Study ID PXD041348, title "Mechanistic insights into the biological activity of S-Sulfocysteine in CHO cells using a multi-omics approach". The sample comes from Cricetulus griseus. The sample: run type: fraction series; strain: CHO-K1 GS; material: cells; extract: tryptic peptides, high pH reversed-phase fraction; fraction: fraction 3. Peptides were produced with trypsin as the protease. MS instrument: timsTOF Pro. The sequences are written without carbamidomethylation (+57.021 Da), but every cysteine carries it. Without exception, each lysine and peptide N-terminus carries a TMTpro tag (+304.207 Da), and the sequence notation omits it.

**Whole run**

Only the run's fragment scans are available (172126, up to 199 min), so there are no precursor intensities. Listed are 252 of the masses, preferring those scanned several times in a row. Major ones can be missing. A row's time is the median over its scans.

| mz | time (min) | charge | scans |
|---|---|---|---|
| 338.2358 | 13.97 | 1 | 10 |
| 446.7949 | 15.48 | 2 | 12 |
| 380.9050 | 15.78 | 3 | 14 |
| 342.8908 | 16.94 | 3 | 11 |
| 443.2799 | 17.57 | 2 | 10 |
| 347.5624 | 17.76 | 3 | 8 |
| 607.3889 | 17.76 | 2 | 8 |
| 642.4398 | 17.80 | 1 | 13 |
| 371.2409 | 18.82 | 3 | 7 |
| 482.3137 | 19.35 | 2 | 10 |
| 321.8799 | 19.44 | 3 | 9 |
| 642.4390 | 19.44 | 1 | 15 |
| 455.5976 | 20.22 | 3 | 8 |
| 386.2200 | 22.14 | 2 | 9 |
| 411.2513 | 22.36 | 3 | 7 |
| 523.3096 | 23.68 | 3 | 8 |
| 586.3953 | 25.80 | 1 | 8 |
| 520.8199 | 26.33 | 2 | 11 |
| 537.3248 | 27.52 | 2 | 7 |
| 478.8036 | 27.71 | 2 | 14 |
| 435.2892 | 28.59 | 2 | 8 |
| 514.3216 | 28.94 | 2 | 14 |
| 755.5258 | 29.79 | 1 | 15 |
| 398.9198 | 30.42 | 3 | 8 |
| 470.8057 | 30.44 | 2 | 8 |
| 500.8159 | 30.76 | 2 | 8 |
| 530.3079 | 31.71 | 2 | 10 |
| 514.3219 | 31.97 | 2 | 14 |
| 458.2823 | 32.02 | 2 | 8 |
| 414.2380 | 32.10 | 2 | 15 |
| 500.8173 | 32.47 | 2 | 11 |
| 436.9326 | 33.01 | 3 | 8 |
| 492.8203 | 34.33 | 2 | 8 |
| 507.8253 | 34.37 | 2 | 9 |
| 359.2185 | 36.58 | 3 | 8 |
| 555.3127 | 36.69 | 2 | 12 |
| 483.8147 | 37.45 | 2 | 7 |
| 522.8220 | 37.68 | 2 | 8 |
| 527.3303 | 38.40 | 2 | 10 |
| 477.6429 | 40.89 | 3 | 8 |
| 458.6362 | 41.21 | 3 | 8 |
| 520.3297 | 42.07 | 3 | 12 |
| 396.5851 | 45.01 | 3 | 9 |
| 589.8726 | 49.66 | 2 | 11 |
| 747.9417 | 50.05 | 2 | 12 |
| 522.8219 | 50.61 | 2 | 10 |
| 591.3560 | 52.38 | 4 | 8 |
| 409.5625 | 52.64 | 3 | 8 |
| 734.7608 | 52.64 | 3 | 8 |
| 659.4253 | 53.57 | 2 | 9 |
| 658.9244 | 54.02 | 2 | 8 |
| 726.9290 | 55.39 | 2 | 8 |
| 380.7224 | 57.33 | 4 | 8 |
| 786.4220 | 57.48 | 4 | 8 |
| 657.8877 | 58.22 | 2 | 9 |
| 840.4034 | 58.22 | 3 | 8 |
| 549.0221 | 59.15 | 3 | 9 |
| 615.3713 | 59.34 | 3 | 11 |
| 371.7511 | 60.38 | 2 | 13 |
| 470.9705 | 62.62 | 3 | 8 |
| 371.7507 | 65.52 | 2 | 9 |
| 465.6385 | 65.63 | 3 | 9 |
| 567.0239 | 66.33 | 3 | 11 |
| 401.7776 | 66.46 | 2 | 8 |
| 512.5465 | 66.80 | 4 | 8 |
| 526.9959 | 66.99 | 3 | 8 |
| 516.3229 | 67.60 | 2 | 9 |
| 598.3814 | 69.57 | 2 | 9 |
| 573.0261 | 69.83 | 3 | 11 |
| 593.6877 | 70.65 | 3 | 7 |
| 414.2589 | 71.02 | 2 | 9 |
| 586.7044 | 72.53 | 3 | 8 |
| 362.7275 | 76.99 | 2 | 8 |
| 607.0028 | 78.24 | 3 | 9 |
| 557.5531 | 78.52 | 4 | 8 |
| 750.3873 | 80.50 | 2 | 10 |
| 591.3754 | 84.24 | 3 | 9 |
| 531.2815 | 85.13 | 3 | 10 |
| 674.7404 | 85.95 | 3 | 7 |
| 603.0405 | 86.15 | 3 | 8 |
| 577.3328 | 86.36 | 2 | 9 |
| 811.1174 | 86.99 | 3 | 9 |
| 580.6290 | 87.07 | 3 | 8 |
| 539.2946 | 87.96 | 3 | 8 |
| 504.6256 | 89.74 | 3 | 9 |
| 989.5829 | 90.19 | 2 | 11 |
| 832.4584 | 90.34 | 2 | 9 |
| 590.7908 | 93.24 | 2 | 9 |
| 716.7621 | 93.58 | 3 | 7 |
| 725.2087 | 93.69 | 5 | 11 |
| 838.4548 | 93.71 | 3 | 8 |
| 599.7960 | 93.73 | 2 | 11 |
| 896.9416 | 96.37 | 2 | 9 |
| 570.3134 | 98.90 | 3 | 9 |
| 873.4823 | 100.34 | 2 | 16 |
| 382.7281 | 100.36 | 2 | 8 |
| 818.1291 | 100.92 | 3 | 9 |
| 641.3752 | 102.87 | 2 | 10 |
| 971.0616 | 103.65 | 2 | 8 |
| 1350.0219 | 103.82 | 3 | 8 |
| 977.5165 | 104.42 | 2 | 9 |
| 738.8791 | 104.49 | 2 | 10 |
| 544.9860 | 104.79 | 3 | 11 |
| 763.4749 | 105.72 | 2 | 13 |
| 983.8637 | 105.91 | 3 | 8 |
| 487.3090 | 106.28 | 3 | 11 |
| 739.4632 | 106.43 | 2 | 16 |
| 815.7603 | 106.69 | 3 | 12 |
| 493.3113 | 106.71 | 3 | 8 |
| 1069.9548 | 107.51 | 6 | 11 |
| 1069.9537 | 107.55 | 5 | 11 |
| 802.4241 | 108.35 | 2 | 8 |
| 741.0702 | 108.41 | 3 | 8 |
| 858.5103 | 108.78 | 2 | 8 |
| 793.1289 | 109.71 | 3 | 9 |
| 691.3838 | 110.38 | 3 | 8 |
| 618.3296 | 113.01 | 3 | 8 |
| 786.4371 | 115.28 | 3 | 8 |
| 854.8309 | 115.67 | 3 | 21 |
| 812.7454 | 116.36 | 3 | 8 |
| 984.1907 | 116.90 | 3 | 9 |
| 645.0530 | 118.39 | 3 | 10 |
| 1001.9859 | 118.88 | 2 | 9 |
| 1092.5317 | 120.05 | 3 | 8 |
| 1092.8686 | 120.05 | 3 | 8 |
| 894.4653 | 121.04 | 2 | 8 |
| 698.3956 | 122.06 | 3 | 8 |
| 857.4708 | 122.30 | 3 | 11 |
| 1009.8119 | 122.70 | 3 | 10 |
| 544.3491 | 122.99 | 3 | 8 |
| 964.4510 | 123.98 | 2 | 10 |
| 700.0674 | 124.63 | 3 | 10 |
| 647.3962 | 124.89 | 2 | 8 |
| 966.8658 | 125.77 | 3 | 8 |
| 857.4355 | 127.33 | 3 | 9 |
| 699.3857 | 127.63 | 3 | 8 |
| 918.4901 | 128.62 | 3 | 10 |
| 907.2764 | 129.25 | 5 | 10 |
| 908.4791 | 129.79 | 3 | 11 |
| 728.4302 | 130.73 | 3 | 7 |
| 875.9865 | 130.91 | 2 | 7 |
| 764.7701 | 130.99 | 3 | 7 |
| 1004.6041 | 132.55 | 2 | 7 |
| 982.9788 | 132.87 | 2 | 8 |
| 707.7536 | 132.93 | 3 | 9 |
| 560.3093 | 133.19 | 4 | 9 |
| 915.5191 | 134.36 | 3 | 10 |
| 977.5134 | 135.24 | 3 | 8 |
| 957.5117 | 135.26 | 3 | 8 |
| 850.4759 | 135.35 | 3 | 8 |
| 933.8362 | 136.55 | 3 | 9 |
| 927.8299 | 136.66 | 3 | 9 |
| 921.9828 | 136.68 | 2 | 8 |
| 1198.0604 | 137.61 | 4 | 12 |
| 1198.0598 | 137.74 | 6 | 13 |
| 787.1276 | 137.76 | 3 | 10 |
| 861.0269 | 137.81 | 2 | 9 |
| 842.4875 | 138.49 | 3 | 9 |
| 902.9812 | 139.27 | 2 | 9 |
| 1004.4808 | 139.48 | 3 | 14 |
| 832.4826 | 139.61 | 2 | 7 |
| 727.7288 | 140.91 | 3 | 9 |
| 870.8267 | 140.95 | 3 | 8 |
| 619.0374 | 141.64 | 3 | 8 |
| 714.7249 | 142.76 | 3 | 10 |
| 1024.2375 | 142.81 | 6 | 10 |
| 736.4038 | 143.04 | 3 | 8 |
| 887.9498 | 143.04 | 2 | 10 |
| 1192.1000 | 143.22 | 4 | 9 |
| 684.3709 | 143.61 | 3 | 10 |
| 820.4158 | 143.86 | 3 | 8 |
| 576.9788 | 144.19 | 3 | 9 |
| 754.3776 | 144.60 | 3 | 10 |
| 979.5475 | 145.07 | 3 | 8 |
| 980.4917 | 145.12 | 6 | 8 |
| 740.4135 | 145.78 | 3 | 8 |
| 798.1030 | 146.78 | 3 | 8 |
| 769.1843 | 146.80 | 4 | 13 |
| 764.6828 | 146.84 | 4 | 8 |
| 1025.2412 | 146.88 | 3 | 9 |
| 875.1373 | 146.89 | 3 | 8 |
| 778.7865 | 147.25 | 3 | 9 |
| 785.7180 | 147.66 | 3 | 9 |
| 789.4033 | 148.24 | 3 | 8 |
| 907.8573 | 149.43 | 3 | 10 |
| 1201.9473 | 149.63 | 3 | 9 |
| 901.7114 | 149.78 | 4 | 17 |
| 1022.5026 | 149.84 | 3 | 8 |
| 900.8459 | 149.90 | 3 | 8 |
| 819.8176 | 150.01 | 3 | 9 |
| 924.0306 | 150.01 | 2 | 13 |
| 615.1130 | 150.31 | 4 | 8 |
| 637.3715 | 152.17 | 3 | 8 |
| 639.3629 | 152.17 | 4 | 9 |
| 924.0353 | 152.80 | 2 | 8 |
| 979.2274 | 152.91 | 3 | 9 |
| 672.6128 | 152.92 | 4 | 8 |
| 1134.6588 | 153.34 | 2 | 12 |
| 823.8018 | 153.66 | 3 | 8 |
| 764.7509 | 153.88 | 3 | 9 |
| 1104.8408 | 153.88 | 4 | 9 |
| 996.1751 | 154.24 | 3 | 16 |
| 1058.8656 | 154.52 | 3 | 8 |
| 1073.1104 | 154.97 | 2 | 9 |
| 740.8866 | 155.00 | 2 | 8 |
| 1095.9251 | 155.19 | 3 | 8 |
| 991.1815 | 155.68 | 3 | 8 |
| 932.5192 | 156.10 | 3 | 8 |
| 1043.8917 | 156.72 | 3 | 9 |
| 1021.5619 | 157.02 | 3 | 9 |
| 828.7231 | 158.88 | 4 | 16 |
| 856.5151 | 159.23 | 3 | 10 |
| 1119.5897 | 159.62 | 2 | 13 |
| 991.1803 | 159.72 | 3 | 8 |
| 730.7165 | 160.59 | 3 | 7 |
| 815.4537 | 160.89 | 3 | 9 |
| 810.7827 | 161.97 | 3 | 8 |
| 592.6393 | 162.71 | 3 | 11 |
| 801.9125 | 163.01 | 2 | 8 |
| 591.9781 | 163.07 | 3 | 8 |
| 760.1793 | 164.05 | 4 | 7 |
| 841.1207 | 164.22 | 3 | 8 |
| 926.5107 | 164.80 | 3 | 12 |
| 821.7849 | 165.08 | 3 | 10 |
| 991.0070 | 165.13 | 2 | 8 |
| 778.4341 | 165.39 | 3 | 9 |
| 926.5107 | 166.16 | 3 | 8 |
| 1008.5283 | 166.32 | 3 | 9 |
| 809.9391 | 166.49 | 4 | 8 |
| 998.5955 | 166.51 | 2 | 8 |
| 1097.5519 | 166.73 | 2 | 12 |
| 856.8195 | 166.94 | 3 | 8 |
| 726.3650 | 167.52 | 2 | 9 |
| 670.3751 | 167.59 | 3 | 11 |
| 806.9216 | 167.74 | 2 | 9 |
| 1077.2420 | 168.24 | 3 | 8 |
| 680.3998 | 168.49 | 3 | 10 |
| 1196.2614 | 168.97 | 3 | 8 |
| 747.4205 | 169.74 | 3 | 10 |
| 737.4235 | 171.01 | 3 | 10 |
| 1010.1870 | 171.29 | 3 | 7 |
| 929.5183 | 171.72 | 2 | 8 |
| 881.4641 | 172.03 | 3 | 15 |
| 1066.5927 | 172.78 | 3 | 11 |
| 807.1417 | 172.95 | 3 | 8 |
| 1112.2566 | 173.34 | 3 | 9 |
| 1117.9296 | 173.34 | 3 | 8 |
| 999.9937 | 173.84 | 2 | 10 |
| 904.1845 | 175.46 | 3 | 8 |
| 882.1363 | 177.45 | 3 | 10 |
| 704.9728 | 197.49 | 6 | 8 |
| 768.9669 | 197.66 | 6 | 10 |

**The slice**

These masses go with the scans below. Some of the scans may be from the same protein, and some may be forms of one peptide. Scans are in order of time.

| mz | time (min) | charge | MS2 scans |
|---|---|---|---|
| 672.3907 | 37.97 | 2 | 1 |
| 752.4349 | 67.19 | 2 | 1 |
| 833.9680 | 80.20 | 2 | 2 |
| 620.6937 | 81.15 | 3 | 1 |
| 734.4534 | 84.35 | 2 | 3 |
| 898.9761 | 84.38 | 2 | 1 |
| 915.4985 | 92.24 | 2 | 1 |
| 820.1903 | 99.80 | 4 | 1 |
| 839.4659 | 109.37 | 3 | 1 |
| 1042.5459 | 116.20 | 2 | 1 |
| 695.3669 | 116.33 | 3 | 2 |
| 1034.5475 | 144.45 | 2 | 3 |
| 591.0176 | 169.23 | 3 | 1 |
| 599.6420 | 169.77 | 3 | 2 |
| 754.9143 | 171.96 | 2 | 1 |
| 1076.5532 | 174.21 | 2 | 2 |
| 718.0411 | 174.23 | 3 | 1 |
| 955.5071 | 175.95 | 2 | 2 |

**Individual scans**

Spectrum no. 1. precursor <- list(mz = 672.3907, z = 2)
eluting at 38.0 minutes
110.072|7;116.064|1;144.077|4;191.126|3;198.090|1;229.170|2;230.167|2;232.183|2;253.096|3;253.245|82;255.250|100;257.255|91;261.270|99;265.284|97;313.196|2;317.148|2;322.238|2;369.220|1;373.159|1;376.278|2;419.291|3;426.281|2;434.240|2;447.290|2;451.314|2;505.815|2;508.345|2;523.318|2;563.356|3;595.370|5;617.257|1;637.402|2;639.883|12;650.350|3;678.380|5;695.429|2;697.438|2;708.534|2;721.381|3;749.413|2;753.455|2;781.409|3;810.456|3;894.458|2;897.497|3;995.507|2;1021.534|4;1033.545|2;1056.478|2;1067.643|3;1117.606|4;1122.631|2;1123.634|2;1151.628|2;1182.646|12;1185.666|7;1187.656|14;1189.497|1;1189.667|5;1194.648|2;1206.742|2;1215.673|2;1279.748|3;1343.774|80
Peaks accounted for:
ion	m/z
y1 +K	451.314
y2 +G	508.345
y3 +S	595.370
y5 +SA	753.455
y6 +G	810.456
y7 +S	897.497
b2 +AA	447.290
b5 +SGS	678.380
b6 +A	749.413
a2	419.291
precursor	1343.774
ID: AASGSASGK [0.90]

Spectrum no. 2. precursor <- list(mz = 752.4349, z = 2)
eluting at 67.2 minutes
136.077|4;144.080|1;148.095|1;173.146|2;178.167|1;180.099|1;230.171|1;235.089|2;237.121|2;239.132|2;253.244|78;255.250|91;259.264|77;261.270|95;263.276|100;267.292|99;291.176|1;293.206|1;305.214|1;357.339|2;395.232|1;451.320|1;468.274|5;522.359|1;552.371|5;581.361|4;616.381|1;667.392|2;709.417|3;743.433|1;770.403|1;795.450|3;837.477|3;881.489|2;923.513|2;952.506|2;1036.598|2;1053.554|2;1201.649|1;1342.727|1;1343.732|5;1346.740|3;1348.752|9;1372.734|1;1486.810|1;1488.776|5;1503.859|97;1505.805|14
Peaks accounted for:
ion	m/z
y1 +K	451.320
y2 +T	552.371
y3 +D	667.392
y4 +Q	795.450
y5 +Q	923.513
y6 +I	1036.598
b1 +Y	468.274
b2 +I	581.361
b3 +Q	709.417
b4 +Q	837.477
b5 +D	952.506
b6 +T	1053.554
precursor-H2O²⁺	743.433
precursor	1503.859
imm. Y	136.077
tag ion	305.214
ID: YIQQDTK [0.85]; alternatively something unlisted [0.15]

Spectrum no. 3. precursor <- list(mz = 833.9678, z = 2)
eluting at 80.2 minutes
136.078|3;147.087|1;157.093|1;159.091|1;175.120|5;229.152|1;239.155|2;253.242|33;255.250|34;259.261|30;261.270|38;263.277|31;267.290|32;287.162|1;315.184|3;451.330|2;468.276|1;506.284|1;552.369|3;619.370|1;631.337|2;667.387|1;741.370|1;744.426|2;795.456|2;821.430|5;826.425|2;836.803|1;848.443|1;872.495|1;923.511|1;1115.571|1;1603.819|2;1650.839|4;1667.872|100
Against scan 2, this peptide measures about 163.07 Da heavier. Recurring here: scan 2's b1, y2, y3, y4 and y5. Shifted by that mass: scan 2's b2 to 744.426 (b3 here), b3 to 872.495 (b4 here), b5 to 1115.571 (b6 here).
Peaks accounted for:
ion	m/z
y2 +TK	552.369
y3 +D	667.387
y4 +Q	795.456
y5 +Q	923.511
b1 +Y	468.276
b2 +Y	631.337
b3 +I	744.426
b4 +Q	872.495
b6 +QD	1115.571
imm. Y	136.078
ID: YYIQQDTK [0.85]; alternatively something unlisted [0.15]

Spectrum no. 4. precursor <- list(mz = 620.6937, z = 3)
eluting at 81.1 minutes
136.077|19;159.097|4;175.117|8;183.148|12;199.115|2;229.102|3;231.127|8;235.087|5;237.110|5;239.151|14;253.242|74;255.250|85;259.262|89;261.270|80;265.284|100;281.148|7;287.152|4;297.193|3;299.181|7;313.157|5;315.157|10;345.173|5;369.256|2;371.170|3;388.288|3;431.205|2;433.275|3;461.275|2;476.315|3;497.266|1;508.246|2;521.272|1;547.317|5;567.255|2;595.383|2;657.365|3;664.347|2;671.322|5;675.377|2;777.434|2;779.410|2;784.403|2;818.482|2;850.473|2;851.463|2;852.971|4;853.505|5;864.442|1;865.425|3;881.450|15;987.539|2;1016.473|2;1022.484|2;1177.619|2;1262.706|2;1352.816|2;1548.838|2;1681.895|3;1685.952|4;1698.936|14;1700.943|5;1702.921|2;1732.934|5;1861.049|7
Peaks accounted for:
ion	m/z
y1 +R	175.117
y4 +FAD	508.246
y5 +Y	671.322
y6 +L	784.403
y7 +P	881.450
b1 +Q	433.275
b2 +N	547.317
b5²⁺ +KPL	595.383
b6 +Y	1352.816
b9 +FAD	1685.952
y7-NH3	864.442
imm. Y	136.077
ID: QNKPLYFADR [0.90]

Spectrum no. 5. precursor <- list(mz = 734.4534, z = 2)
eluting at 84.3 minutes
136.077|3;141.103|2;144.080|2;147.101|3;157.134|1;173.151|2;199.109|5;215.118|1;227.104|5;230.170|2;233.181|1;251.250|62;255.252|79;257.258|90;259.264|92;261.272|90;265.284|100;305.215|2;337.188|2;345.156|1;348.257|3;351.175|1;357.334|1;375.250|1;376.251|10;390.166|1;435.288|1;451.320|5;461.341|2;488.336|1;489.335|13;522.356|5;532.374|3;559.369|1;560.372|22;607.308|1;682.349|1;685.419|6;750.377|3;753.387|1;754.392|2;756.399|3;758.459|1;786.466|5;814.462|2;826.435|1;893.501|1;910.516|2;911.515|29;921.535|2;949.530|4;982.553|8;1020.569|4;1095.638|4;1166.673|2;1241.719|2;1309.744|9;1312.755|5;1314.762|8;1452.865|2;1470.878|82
Peaks accounted for: nothing assigned
ID: unassigned

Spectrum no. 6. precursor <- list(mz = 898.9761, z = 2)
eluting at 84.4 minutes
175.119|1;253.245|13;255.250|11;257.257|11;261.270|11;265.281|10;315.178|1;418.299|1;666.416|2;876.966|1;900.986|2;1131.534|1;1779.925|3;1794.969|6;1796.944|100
Peaks accounted for:
ion	m/z
y1 +R	175.119
y10	1131.534
b1 +I	418.299
b3 +TF	666.416
precursor	1796.944
ID: ITFPSSQQEAQTR [0.90]

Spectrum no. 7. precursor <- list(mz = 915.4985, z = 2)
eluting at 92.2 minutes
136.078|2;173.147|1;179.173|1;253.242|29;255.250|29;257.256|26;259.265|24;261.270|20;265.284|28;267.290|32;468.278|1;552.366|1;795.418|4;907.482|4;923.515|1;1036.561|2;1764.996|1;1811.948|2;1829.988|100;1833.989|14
Relative to scan 3, this peptide measures about 163.06 Da heavier. Shared peaks include that scan's b1, y2 and y5. Moved by the same mass: that scan's b3 to 907.482 (b4 here).
Peaks accounted for:
ion	m/z
y2 +TK	552.366
y5 +QQD	923.515
b1 +Y	468.278
b4 +YYI	907.482
precursor	1829.988
imm. Y	136.078
ID: YYYIQQDTK [0.70]; alternatively something unlisted [0.30]

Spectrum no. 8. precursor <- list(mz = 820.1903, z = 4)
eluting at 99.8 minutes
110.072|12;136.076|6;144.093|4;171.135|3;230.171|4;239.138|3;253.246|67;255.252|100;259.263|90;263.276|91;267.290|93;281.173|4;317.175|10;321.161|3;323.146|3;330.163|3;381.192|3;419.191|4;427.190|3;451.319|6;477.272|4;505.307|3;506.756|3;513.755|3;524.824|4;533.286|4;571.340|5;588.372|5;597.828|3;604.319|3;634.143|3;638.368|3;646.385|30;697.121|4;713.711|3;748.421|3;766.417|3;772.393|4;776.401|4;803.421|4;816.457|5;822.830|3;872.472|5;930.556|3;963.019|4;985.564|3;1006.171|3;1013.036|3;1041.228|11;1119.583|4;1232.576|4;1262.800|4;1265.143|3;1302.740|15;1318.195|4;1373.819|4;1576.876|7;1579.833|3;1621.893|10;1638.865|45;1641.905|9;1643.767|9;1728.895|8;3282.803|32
Peaks accounted for: nothing assigned
ID: no peptide assigned

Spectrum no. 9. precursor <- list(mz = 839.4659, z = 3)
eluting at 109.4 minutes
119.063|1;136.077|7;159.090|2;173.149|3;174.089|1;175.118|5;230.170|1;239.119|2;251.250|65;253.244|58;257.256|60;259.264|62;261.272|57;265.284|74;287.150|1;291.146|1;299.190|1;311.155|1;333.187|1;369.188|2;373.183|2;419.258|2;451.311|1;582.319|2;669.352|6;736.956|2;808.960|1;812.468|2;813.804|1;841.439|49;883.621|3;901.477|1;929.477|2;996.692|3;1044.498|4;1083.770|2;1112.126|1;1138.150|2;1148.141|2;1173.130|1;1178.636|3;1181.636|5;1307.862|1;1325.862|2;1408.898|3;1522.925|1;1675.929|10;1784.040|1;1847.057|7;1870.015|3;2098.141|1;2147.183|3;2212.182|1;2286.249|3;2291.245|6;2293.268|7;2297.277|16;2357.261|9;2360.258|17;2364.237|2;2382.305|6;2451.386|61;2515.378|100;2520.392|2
Peaks accounted for:
ion	m/z
y1 +K	451.311
y2 +K	883.621
y3 +I	996.692
y6 +LES	1325.862
y7²⁺ +M[Oxidation]	736.956
y12	2098.141
b1 +N	419.258
b2 +Y	582.319
b3 +S	669.352
b5 +PY	929.477
b6 +D	1044.498
y6-H2O	1307.862
y7-CH4SO	1408.898
y10-CH4SO	1784.040
a5	901.477
imm. Y	136.077
ID: NYSPYDM[Oxidation]LESIKK [0.90]

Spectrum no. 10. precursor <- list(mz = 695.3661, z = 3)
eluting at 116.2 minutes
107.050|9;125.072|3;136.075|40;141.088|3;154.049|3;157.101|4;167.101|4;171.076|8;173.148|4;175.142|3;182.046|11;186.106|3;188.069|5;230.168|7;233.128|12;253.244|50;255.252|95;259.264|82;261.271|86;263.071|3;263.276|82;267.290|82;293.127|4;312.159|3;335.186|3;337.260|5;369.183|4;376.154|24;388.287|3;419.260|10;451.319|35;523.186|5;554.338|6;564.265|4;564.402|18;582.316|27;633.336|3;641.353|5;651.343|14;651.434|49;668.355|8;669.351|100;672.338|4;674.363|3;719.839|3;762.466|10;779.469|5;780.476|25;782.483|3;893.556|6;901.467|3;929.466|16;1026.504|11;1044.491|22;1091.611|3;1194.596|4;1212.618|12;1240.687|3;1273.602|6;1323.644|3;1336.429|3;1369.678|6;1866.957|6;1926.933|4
Against scan 9, the neutral mass is about 432.30 Da lighter. Shared peaks include scan 9's b1, b2, b3, b5, b6 and y1. Moved by the same mass: scan 9's y3 to 564.402 (y2 here), y6 to 893.556 (y5 here).
Peaks accounted for:
ion	m/z
y1 +K	451.319
y2 +I	564.402
y3 +S	651.434
y4 +E	780.476
y5 +L	893.556
b1 +N	419.260
b2 +Y	582.316
b3 +S	669.351
b5 +PY	929.466
b6 +D	1044.491
y4-H2O	762.466
b3-H2O	651.343
a3	641.353
a5	901.467
int. DM[Oxidation]L	376.154
int. PYDM[Oxidation]	523.186
imm. Y	136.075
ID: NYSPYDM[Oxidation]LESIK [0.99]

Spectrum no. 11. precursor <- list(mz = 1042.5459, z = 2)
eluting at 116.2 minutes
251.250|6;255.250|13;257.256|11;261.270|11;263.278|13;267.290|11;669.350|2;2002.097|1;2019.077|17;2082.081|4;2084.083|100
Peaks accounted for:
ion	m/z
b3 +NYS	669.350
precursor	2084.083
ID: NYSPYDM[Oxidation]LESIK [0.60]; alternatively something unlisted [0.40]

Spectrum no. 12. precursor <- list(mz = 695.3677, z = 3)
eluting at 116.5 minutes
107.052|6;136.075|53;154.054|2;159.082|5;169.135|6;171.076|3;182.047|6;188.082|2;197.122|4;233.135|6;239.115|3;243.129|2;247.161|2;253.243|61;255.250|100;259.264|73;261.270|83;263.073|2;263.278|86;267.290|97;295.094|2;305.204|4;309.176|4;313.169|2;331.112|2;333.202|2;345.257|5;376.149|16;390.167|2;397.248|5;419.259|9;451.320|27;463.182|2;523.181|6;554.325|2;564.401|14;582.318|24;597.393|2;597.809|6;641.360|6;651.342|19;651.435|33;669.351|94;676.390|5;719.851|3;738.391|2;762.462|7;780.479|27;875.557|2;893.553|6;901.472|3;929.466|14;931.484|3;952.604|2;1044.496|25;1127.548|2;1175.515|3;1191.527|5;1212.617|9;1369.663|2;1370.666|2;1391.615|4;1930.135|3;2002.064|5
Same precursor as scan 10 and at about the same time. Recurring here: scan 10's b3, b5, b6, y1, y2, y3, y4 and y5.
Peaks accounted for:
ion	m/z
y1 +K	451.320
y2 +I	564.401
y3 +S	651.435
y4 +E	780.479
y5 +L	893.553
b1 +N	419.259
b2 +Y	582.318
b3 +S	669.351
b5 +PY	929.466
b6 +D	1044.496
b7 +M[Oxidation]	1191.527
y4-H2O	762.462
y5-H2O	875.557
b3-H2O	651.342
b9-CH4SO	1369.663
a2	554.325
a3	641.360
a5	901.472
int. PYD	376.149
int. M[Oxidation]LE	390.167
int. SPYD	463.182
int. PYDM[Oxidation]	523.181
imm. Y	136.075
b9-CH4SO iso1	1370.666
ID: NYSPYDM[Oxidation]LESIK [0.99]

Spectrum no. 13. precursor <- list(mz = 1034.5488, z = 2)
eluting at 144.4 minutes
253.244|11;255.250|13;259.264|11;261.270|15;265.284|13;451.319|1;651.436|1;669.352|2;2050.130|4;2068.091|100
Against scan 10, the neutral mass is about 15.99 Da lighter. The peaks in common include scan 10's b3, y1 and y3.
Peaks accounted for:
ion	m/z
y1 +K	451.319
y3 +SI	651.436
b3 +NYS	669.352
precursor	2068.091
ID: NYSPYDMLESIK [0.90]

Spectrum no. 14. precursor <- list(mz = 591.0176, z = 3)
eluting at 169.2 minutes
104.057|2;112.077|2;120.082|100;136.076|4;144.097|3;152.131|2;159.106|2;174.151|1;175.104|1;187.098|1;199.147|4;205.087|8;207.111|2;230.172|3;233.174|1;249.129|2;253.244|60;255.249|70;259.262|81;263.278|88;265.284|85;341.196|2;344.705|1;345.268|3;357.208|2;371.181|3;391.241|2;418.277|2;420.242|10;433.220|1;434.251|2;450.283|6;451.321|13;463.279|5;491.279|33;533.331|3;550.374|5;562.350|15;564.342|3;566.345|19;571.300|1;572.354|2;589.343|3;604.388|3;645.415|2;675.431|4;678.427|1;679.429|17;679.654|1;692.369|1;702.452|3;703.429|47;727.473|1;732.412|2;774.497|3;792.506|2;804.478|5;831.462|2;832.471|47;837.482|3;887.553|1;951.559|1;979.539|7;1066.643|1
Peaks accounted for:
ion	m/z
y1 +K	451.321
y2 +D	566.345
y3 +L	679.429
y4 +L	792.506
b1 +D	420.242
b2 +A	491.279
b4 +VI	703.429
b5 +E	832.471
b6 +F	979.539
y4-H2O	774.497
a2	463.279
a3	562.350
a4	675.431
a5	804.478
imm. F	120.082
ID: DAVIEFLLDK [0.99]

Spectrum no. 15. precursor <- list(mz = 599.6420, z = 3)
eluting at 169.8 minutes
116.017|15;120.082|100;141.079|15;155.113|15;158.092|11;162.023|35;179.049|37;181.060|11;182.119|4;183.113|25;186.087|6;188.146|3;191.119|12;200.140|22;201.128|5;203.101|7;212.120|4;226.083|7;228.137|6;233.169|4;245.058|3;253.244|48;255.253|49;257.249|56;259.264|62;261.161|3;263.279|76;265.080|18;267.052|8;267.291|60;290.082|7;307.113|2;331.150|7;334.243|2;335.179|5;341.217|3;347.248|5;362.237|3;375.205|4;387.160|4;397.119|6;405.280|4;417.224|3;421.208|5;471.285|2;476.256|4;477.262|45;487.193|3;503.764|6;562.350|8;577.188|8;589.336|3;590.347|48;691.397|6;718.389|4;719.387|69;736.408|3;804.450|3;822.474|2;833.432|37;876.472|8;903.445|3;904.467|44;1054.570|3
Peaks accounted for:
ion	m/z
y1 +C	179.049
y2 +Q	307.113
b1 +G	362.237
b2 +D	477.262
b3 +L	590.347
b4 +E	719.387
b5 +N	833.432
b6 +A	904.467
y2-NH3	290.082
a1	334.243
a3	562.350
a4	691.397
a6	876.472
int. LNL	341.217
int. FLN	375.205
imm. F	120.082
ID: GDLENAFLNLVQC [0.99]

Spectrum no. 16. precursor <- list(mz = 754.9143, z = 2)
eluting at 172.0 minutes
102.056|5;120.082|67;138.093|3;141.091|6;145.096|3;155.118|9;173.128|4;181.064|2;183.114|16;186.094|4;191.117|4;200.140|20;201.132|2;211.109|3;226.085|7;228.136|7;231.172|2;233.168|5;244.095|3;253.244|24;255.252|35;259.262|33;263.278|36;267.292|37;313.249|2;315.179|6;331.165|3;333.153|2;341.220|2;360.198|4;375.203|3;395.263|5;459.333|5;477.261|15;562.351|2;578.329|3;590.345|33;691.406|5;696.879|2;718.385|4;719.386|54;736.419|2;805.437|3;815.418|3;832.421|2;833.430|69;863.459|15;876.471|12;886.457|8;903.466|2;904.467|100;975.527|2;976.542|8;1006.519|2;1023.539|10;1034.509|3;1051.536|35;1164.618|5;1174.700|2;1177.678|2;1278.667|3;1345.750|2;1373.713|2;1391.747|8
Compared with scan 15, the neutral mass is about 288.09 Da lighter. Shared peaks include scan 15's b2, b3, b4, b5 and b6.
Peaks accounted for:
ion	m/z
y2 +LV	231.172
b2 +GD	477.261
b3 +L	590.345
b4 +E	719.386
b5 +N	833.430
b6 +A	904.467
b7 +F	1051.536
b8 +L	1164.618
b9 +N	1278.667
b10 +L	1391.747
b5-H2O	815.418
b6-H2O	886.457
b7-NH3	1034.509
a3	562.351
a5	805.437
a6	876.471
a7	1023.539
int. NAF	333.153
int. LNL	341.220
int. FLN	375.203
imm. E	102.056
imm. F	120.082
ID: GDLENAFLNLV [0.99]

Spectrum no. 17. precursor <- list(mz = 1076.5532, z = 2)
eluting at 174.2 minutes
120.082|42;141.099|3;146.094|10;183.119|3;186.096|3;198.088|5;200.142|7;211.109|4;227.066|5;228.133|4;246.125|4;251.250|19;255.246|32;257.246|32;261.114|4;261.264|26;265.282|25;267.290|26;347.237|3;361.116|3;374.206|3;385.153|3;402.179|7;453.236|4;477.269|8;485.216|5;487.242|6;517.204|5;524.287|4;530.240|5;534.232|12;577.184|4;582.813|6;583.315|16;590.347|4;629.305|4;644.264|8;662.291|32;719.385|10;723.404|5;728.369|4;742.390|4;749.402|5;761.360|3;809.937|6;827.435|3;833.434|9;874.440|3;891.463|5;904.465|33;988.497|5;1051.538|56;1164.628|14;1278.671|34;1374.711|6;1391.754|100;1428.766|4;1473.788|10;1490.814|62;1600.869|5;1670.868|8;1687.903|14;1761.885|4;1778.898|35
Against scan 15, the neutral mass is about 355.19 Da heavier. The peaks in common include scan 15's b2, b3, b4, b5 and b6. Shifted by that mass: that scan's y1 to 534.232 (y4 here), y2 to 662.291 (y5 here).
Peaks accounted for:
ion	m/z
y3 +IQN	374.206
y4 +C	534.232
y5 +Q	662.291
y6 +V	761.360
y7 +L	874.440
y8 +N	988.497
b2 +GD	477.269
b3 +L	590.347
b4 +E	719.385
b5 +N	833.434
b6 +A	904.465
b7 +F	1051.538
b8 +L	1164.628
b9 +N	1278.671
b10 +L	1391.754
b11 +V	1490.814
b13 +QC	1778.898
y4-NH3	517.204
b10-NH3	1374.711
b11-NH3	1473.788
b12-H2O	1600.869
b13-NH3	1761.885
int. LN	228.133
int. QCI	402.179
int. QCIQ	530.240
imm. F	120.082
ID: GDLENAFLNLVQCIQN [0.99]

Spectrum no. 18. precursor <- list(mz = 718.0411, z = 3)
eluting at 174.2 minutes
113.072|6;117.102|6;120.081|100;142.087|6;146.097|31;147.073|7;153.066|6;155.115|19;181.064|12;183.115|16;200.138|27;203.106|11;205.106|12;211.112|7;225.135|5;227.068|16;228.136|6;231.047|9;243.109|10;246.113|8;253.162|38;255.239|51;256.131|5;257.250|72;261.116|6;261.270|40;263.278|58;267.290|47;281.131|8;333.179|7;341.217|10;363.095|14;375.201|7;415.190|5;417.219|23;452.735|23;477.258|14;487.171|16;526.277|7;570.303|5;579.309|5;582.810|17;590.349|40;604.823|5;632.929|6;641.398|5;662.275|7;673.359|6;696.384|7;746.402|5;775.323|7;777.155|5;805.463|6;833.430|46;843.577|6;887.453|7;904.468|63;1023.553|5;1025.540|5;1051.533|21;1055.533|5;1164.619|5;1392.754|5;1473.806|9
Same neutral mass as scan 17, in a different charge state and at about the same time. Recurring here: scan 17's b2, b3, b5, b6, b7 and b8.
Peaks accounted for:
ion	m/z
y2 +QN	261.116
b2 +GD	477.258
b3 +L	590.349
b5 +EN	833.430
b6 +A	904.468
b7 +F	1051.533
b8 +L	1164.619
y2-H2O	243.109
int. LNL	341.217
int. FLN	375.201
imm. F	120.081
ID: GDLENAFLNLVQCIQN [0.90]

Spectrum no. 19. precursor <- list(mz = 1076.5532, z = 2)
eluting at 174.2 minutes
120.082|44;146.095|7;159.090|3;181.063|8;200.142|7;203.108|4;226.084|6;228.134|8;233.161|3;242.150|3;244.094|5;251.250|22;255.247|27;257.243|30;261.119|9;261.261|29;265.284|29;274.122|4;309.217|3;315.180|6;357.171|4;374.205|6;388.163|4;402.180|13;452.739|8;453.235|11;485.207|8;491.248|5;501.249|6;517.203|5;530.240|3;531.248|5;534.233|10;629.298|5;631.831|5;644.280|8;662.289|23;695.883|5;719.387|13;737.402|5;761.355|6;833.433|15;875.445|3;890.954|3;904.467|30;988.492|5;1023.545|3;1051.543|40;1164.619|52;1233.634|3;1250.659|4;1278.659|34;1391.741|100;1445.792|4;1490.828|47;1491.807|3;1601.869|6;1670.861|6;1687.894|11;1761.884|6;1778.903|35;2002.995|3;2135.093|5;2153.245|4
The same precursor as scan 17 and at about the same time. The peaks in common include that scan's b10, b11, b13, y3, y4, y5, y6 and y8.
Peaks accounted for:
ion	m/z
y2 +QN	261.119
y3 +I	374.205
y4 +C	534.233
y5 +Q	662.289
y6 +V	761.355
y8 +NL	988.492
b4	719.387
b5 +N	833.433
b6 +A	904.467
b7 +F	1051.543
b8 +L	1164.619
b9 +N	1278.659
b10 +L	1391.741
b11 +V	1490.828
b13 +QC	1778.903
y2-NH3	244.094
y3-NH3	357.171
y4-NH3	517.203
b12-NH3	1601.869
b13-NH3	1761.884
b15-NH3	2002.995
a7	1023.545
a9	1250.659
int. LN	228.134
int. IQ	242.150
int. CI	274.122
int. VQC	388.163
int. QCI	402.180
int. LVQC	501.249
int. QCIQ	530.240
imm. F	120.082
ID: GDLENAFLNLVQCIQN [0.99]

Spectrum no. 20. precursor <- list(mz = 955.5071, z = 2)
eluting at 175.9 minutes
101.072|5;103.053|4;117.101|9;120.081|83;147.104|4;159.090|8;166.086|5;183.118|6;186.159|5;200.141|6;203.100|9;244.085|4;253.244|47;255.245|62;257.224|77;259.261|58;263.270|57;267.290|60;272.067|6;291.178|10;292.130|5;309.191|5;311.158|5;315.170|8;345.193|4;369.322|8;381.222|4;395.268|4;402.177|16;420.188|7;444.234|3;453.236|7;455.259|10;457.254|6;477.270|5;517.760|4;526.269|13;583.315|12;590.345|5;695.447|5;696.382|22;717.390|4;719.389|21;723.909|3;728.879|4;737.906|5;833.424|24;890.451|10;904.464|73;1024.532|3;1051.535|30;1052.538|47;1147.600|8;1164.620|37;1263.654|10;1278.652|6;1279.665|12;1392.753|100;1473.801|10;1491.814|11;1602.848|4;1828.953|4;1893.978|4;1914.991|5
Relative to scan 15, the neutral mass is about 113.10 Da heavier. Shared peaks include scan 15's b2, b3, b4, b5 and b6.
Peaks accounted for:
ion	m/z
y2 +CI	292.130
y3 +Q	420.188
b2 +GD	477.270
b3 +L	590.345
b4 +E	719.389
b5 +N	833.424
b6 +A	904.464
b7 +F	1051.535
b8 +L	1164.620
b9 +N	1278.652
y3-H2O	402.177
b8-NH3	1147.600
b11-NH3	1473.801
int. NLVQ	455.259
imm. Q	101.072
imm. F	120.081
ID: GDLENAFLNLVQCI [0.99]

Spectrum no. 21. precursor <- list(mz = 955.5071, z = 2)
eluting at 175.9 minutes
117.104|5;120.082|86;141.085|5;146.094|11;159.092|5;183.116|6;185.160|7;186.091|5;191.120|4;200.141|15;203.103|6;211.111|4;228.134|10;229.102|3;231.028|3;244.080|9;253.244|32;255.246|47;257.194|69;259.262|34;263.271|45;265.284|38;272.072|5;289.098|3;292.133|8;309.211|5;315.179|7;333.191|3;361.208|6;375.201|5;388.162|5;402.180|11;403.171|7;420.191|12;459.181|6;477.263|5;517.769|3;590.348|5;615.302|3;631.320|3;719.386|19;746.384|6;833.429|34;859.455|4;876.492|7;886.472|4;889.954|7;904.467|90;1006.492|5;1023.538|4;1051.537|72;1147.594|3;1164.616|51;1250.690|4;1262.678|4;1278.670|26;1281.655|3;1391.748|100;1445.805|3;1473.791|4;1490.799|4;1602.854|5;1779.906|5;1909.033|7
The same precursor as scan 20 and at about the same time. Shared peaks include scan 20's b4, b5, b6, b7, b8, b9, y2 and y3.
Peaks accounted for:
ion	m/z
y2 +CI	292.133
y3 +Q	420.191
y6 +NLV	746.384
y7 +L	859.455
b2 +GD	477.263
b3 +L	590.348
b4 +E	719.386
b5 +N	833.429
b6 +A	904.467
b7 +F	1051.537
b8 +L	1164.616
b9 +N	1278.670
b10 +L	1391.748
b11 +V	1490.799
y3-H2O	402.180
y3-NH3	403.171
b6-H2O	886.472
b8-NH3	1147.594
b11-NH3	1473.791
a7	1023.538
int. LN-CO	200.141
int. LN	228.134
int. QC	289.098
int. FLN	375.201
int. VQC	388.162
imm. F	120.082
ID: GDLENAFLNLVQCI [0.99]

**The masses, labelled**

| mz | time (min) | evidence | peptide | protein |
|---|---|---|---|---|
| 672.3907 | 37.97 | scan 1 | AASGSASGK | Rtf2 |
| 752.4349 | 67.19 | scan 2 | YIQQDTK | Anxa2 |
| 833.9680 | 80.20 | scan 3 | YYIQQDTK | Anxa2 |
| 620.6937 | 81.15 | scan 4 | QNKPLYFADR | Anxa2 |
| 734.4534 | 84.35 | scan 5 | unassigned | - |
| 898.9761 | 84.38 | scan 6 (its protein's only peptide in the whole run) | ITFPSSQQEAQTR | Chtf18 (rests on one peptide) |
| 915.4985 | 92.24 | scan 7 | YYYIQQDTK (uncertain) | Anxa2, if the peptide is right |
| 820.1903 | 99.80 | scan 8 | unassigned | - |
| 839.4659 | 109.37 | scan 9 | NYSPYDM[Oxidation]LESIKK | Anxa2 |
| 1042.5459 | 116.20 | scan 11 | NYSPYDM[Oxidation]LESIK (uncertain) | Anxa2, if the peptide is right |
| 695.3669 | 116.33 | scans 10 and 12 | NYSPYDM[Oxidation]LESIK | Anxa2 |
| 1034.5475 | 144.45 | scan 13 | NYSPYDMLESIK | Anxa2 |
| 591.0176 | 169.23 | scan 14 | DAVIEFLLDK | Rtf2 |
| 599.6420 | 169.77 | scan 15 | GDLENAFLNLVQC | Anxa2 |
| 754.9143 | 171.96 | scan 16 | GDLENAFLNLV | Anxa2 |
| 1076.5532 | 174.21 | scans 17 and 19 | GDLENAFLNLVQCIQN | Anxa2 |
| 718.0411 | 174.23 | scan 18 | GDLENAFLNLVQCIQN | Anxa2 |
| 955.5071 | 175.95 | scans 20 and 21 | GDLENAFLNLVQCI | Anxa2 |

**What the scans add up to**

- Scans 1 and 14: 2 peptides of Replication termination factor 2 (Rtf2, G3HBL4). These scans cover residues 60-69 and 246-254 of its 304 residues.
- Scans 2, 3, 4, 9, 10, 12, 13, 15, 16, 17, 18, 19, 20 and 21: 9 peptides of Annexin (Anxa2, A0A8C2QG32). These scans cover residues 234-246, 250-273 and 317-324 of its 339 residues. Scans 7 and 11 may belong here too.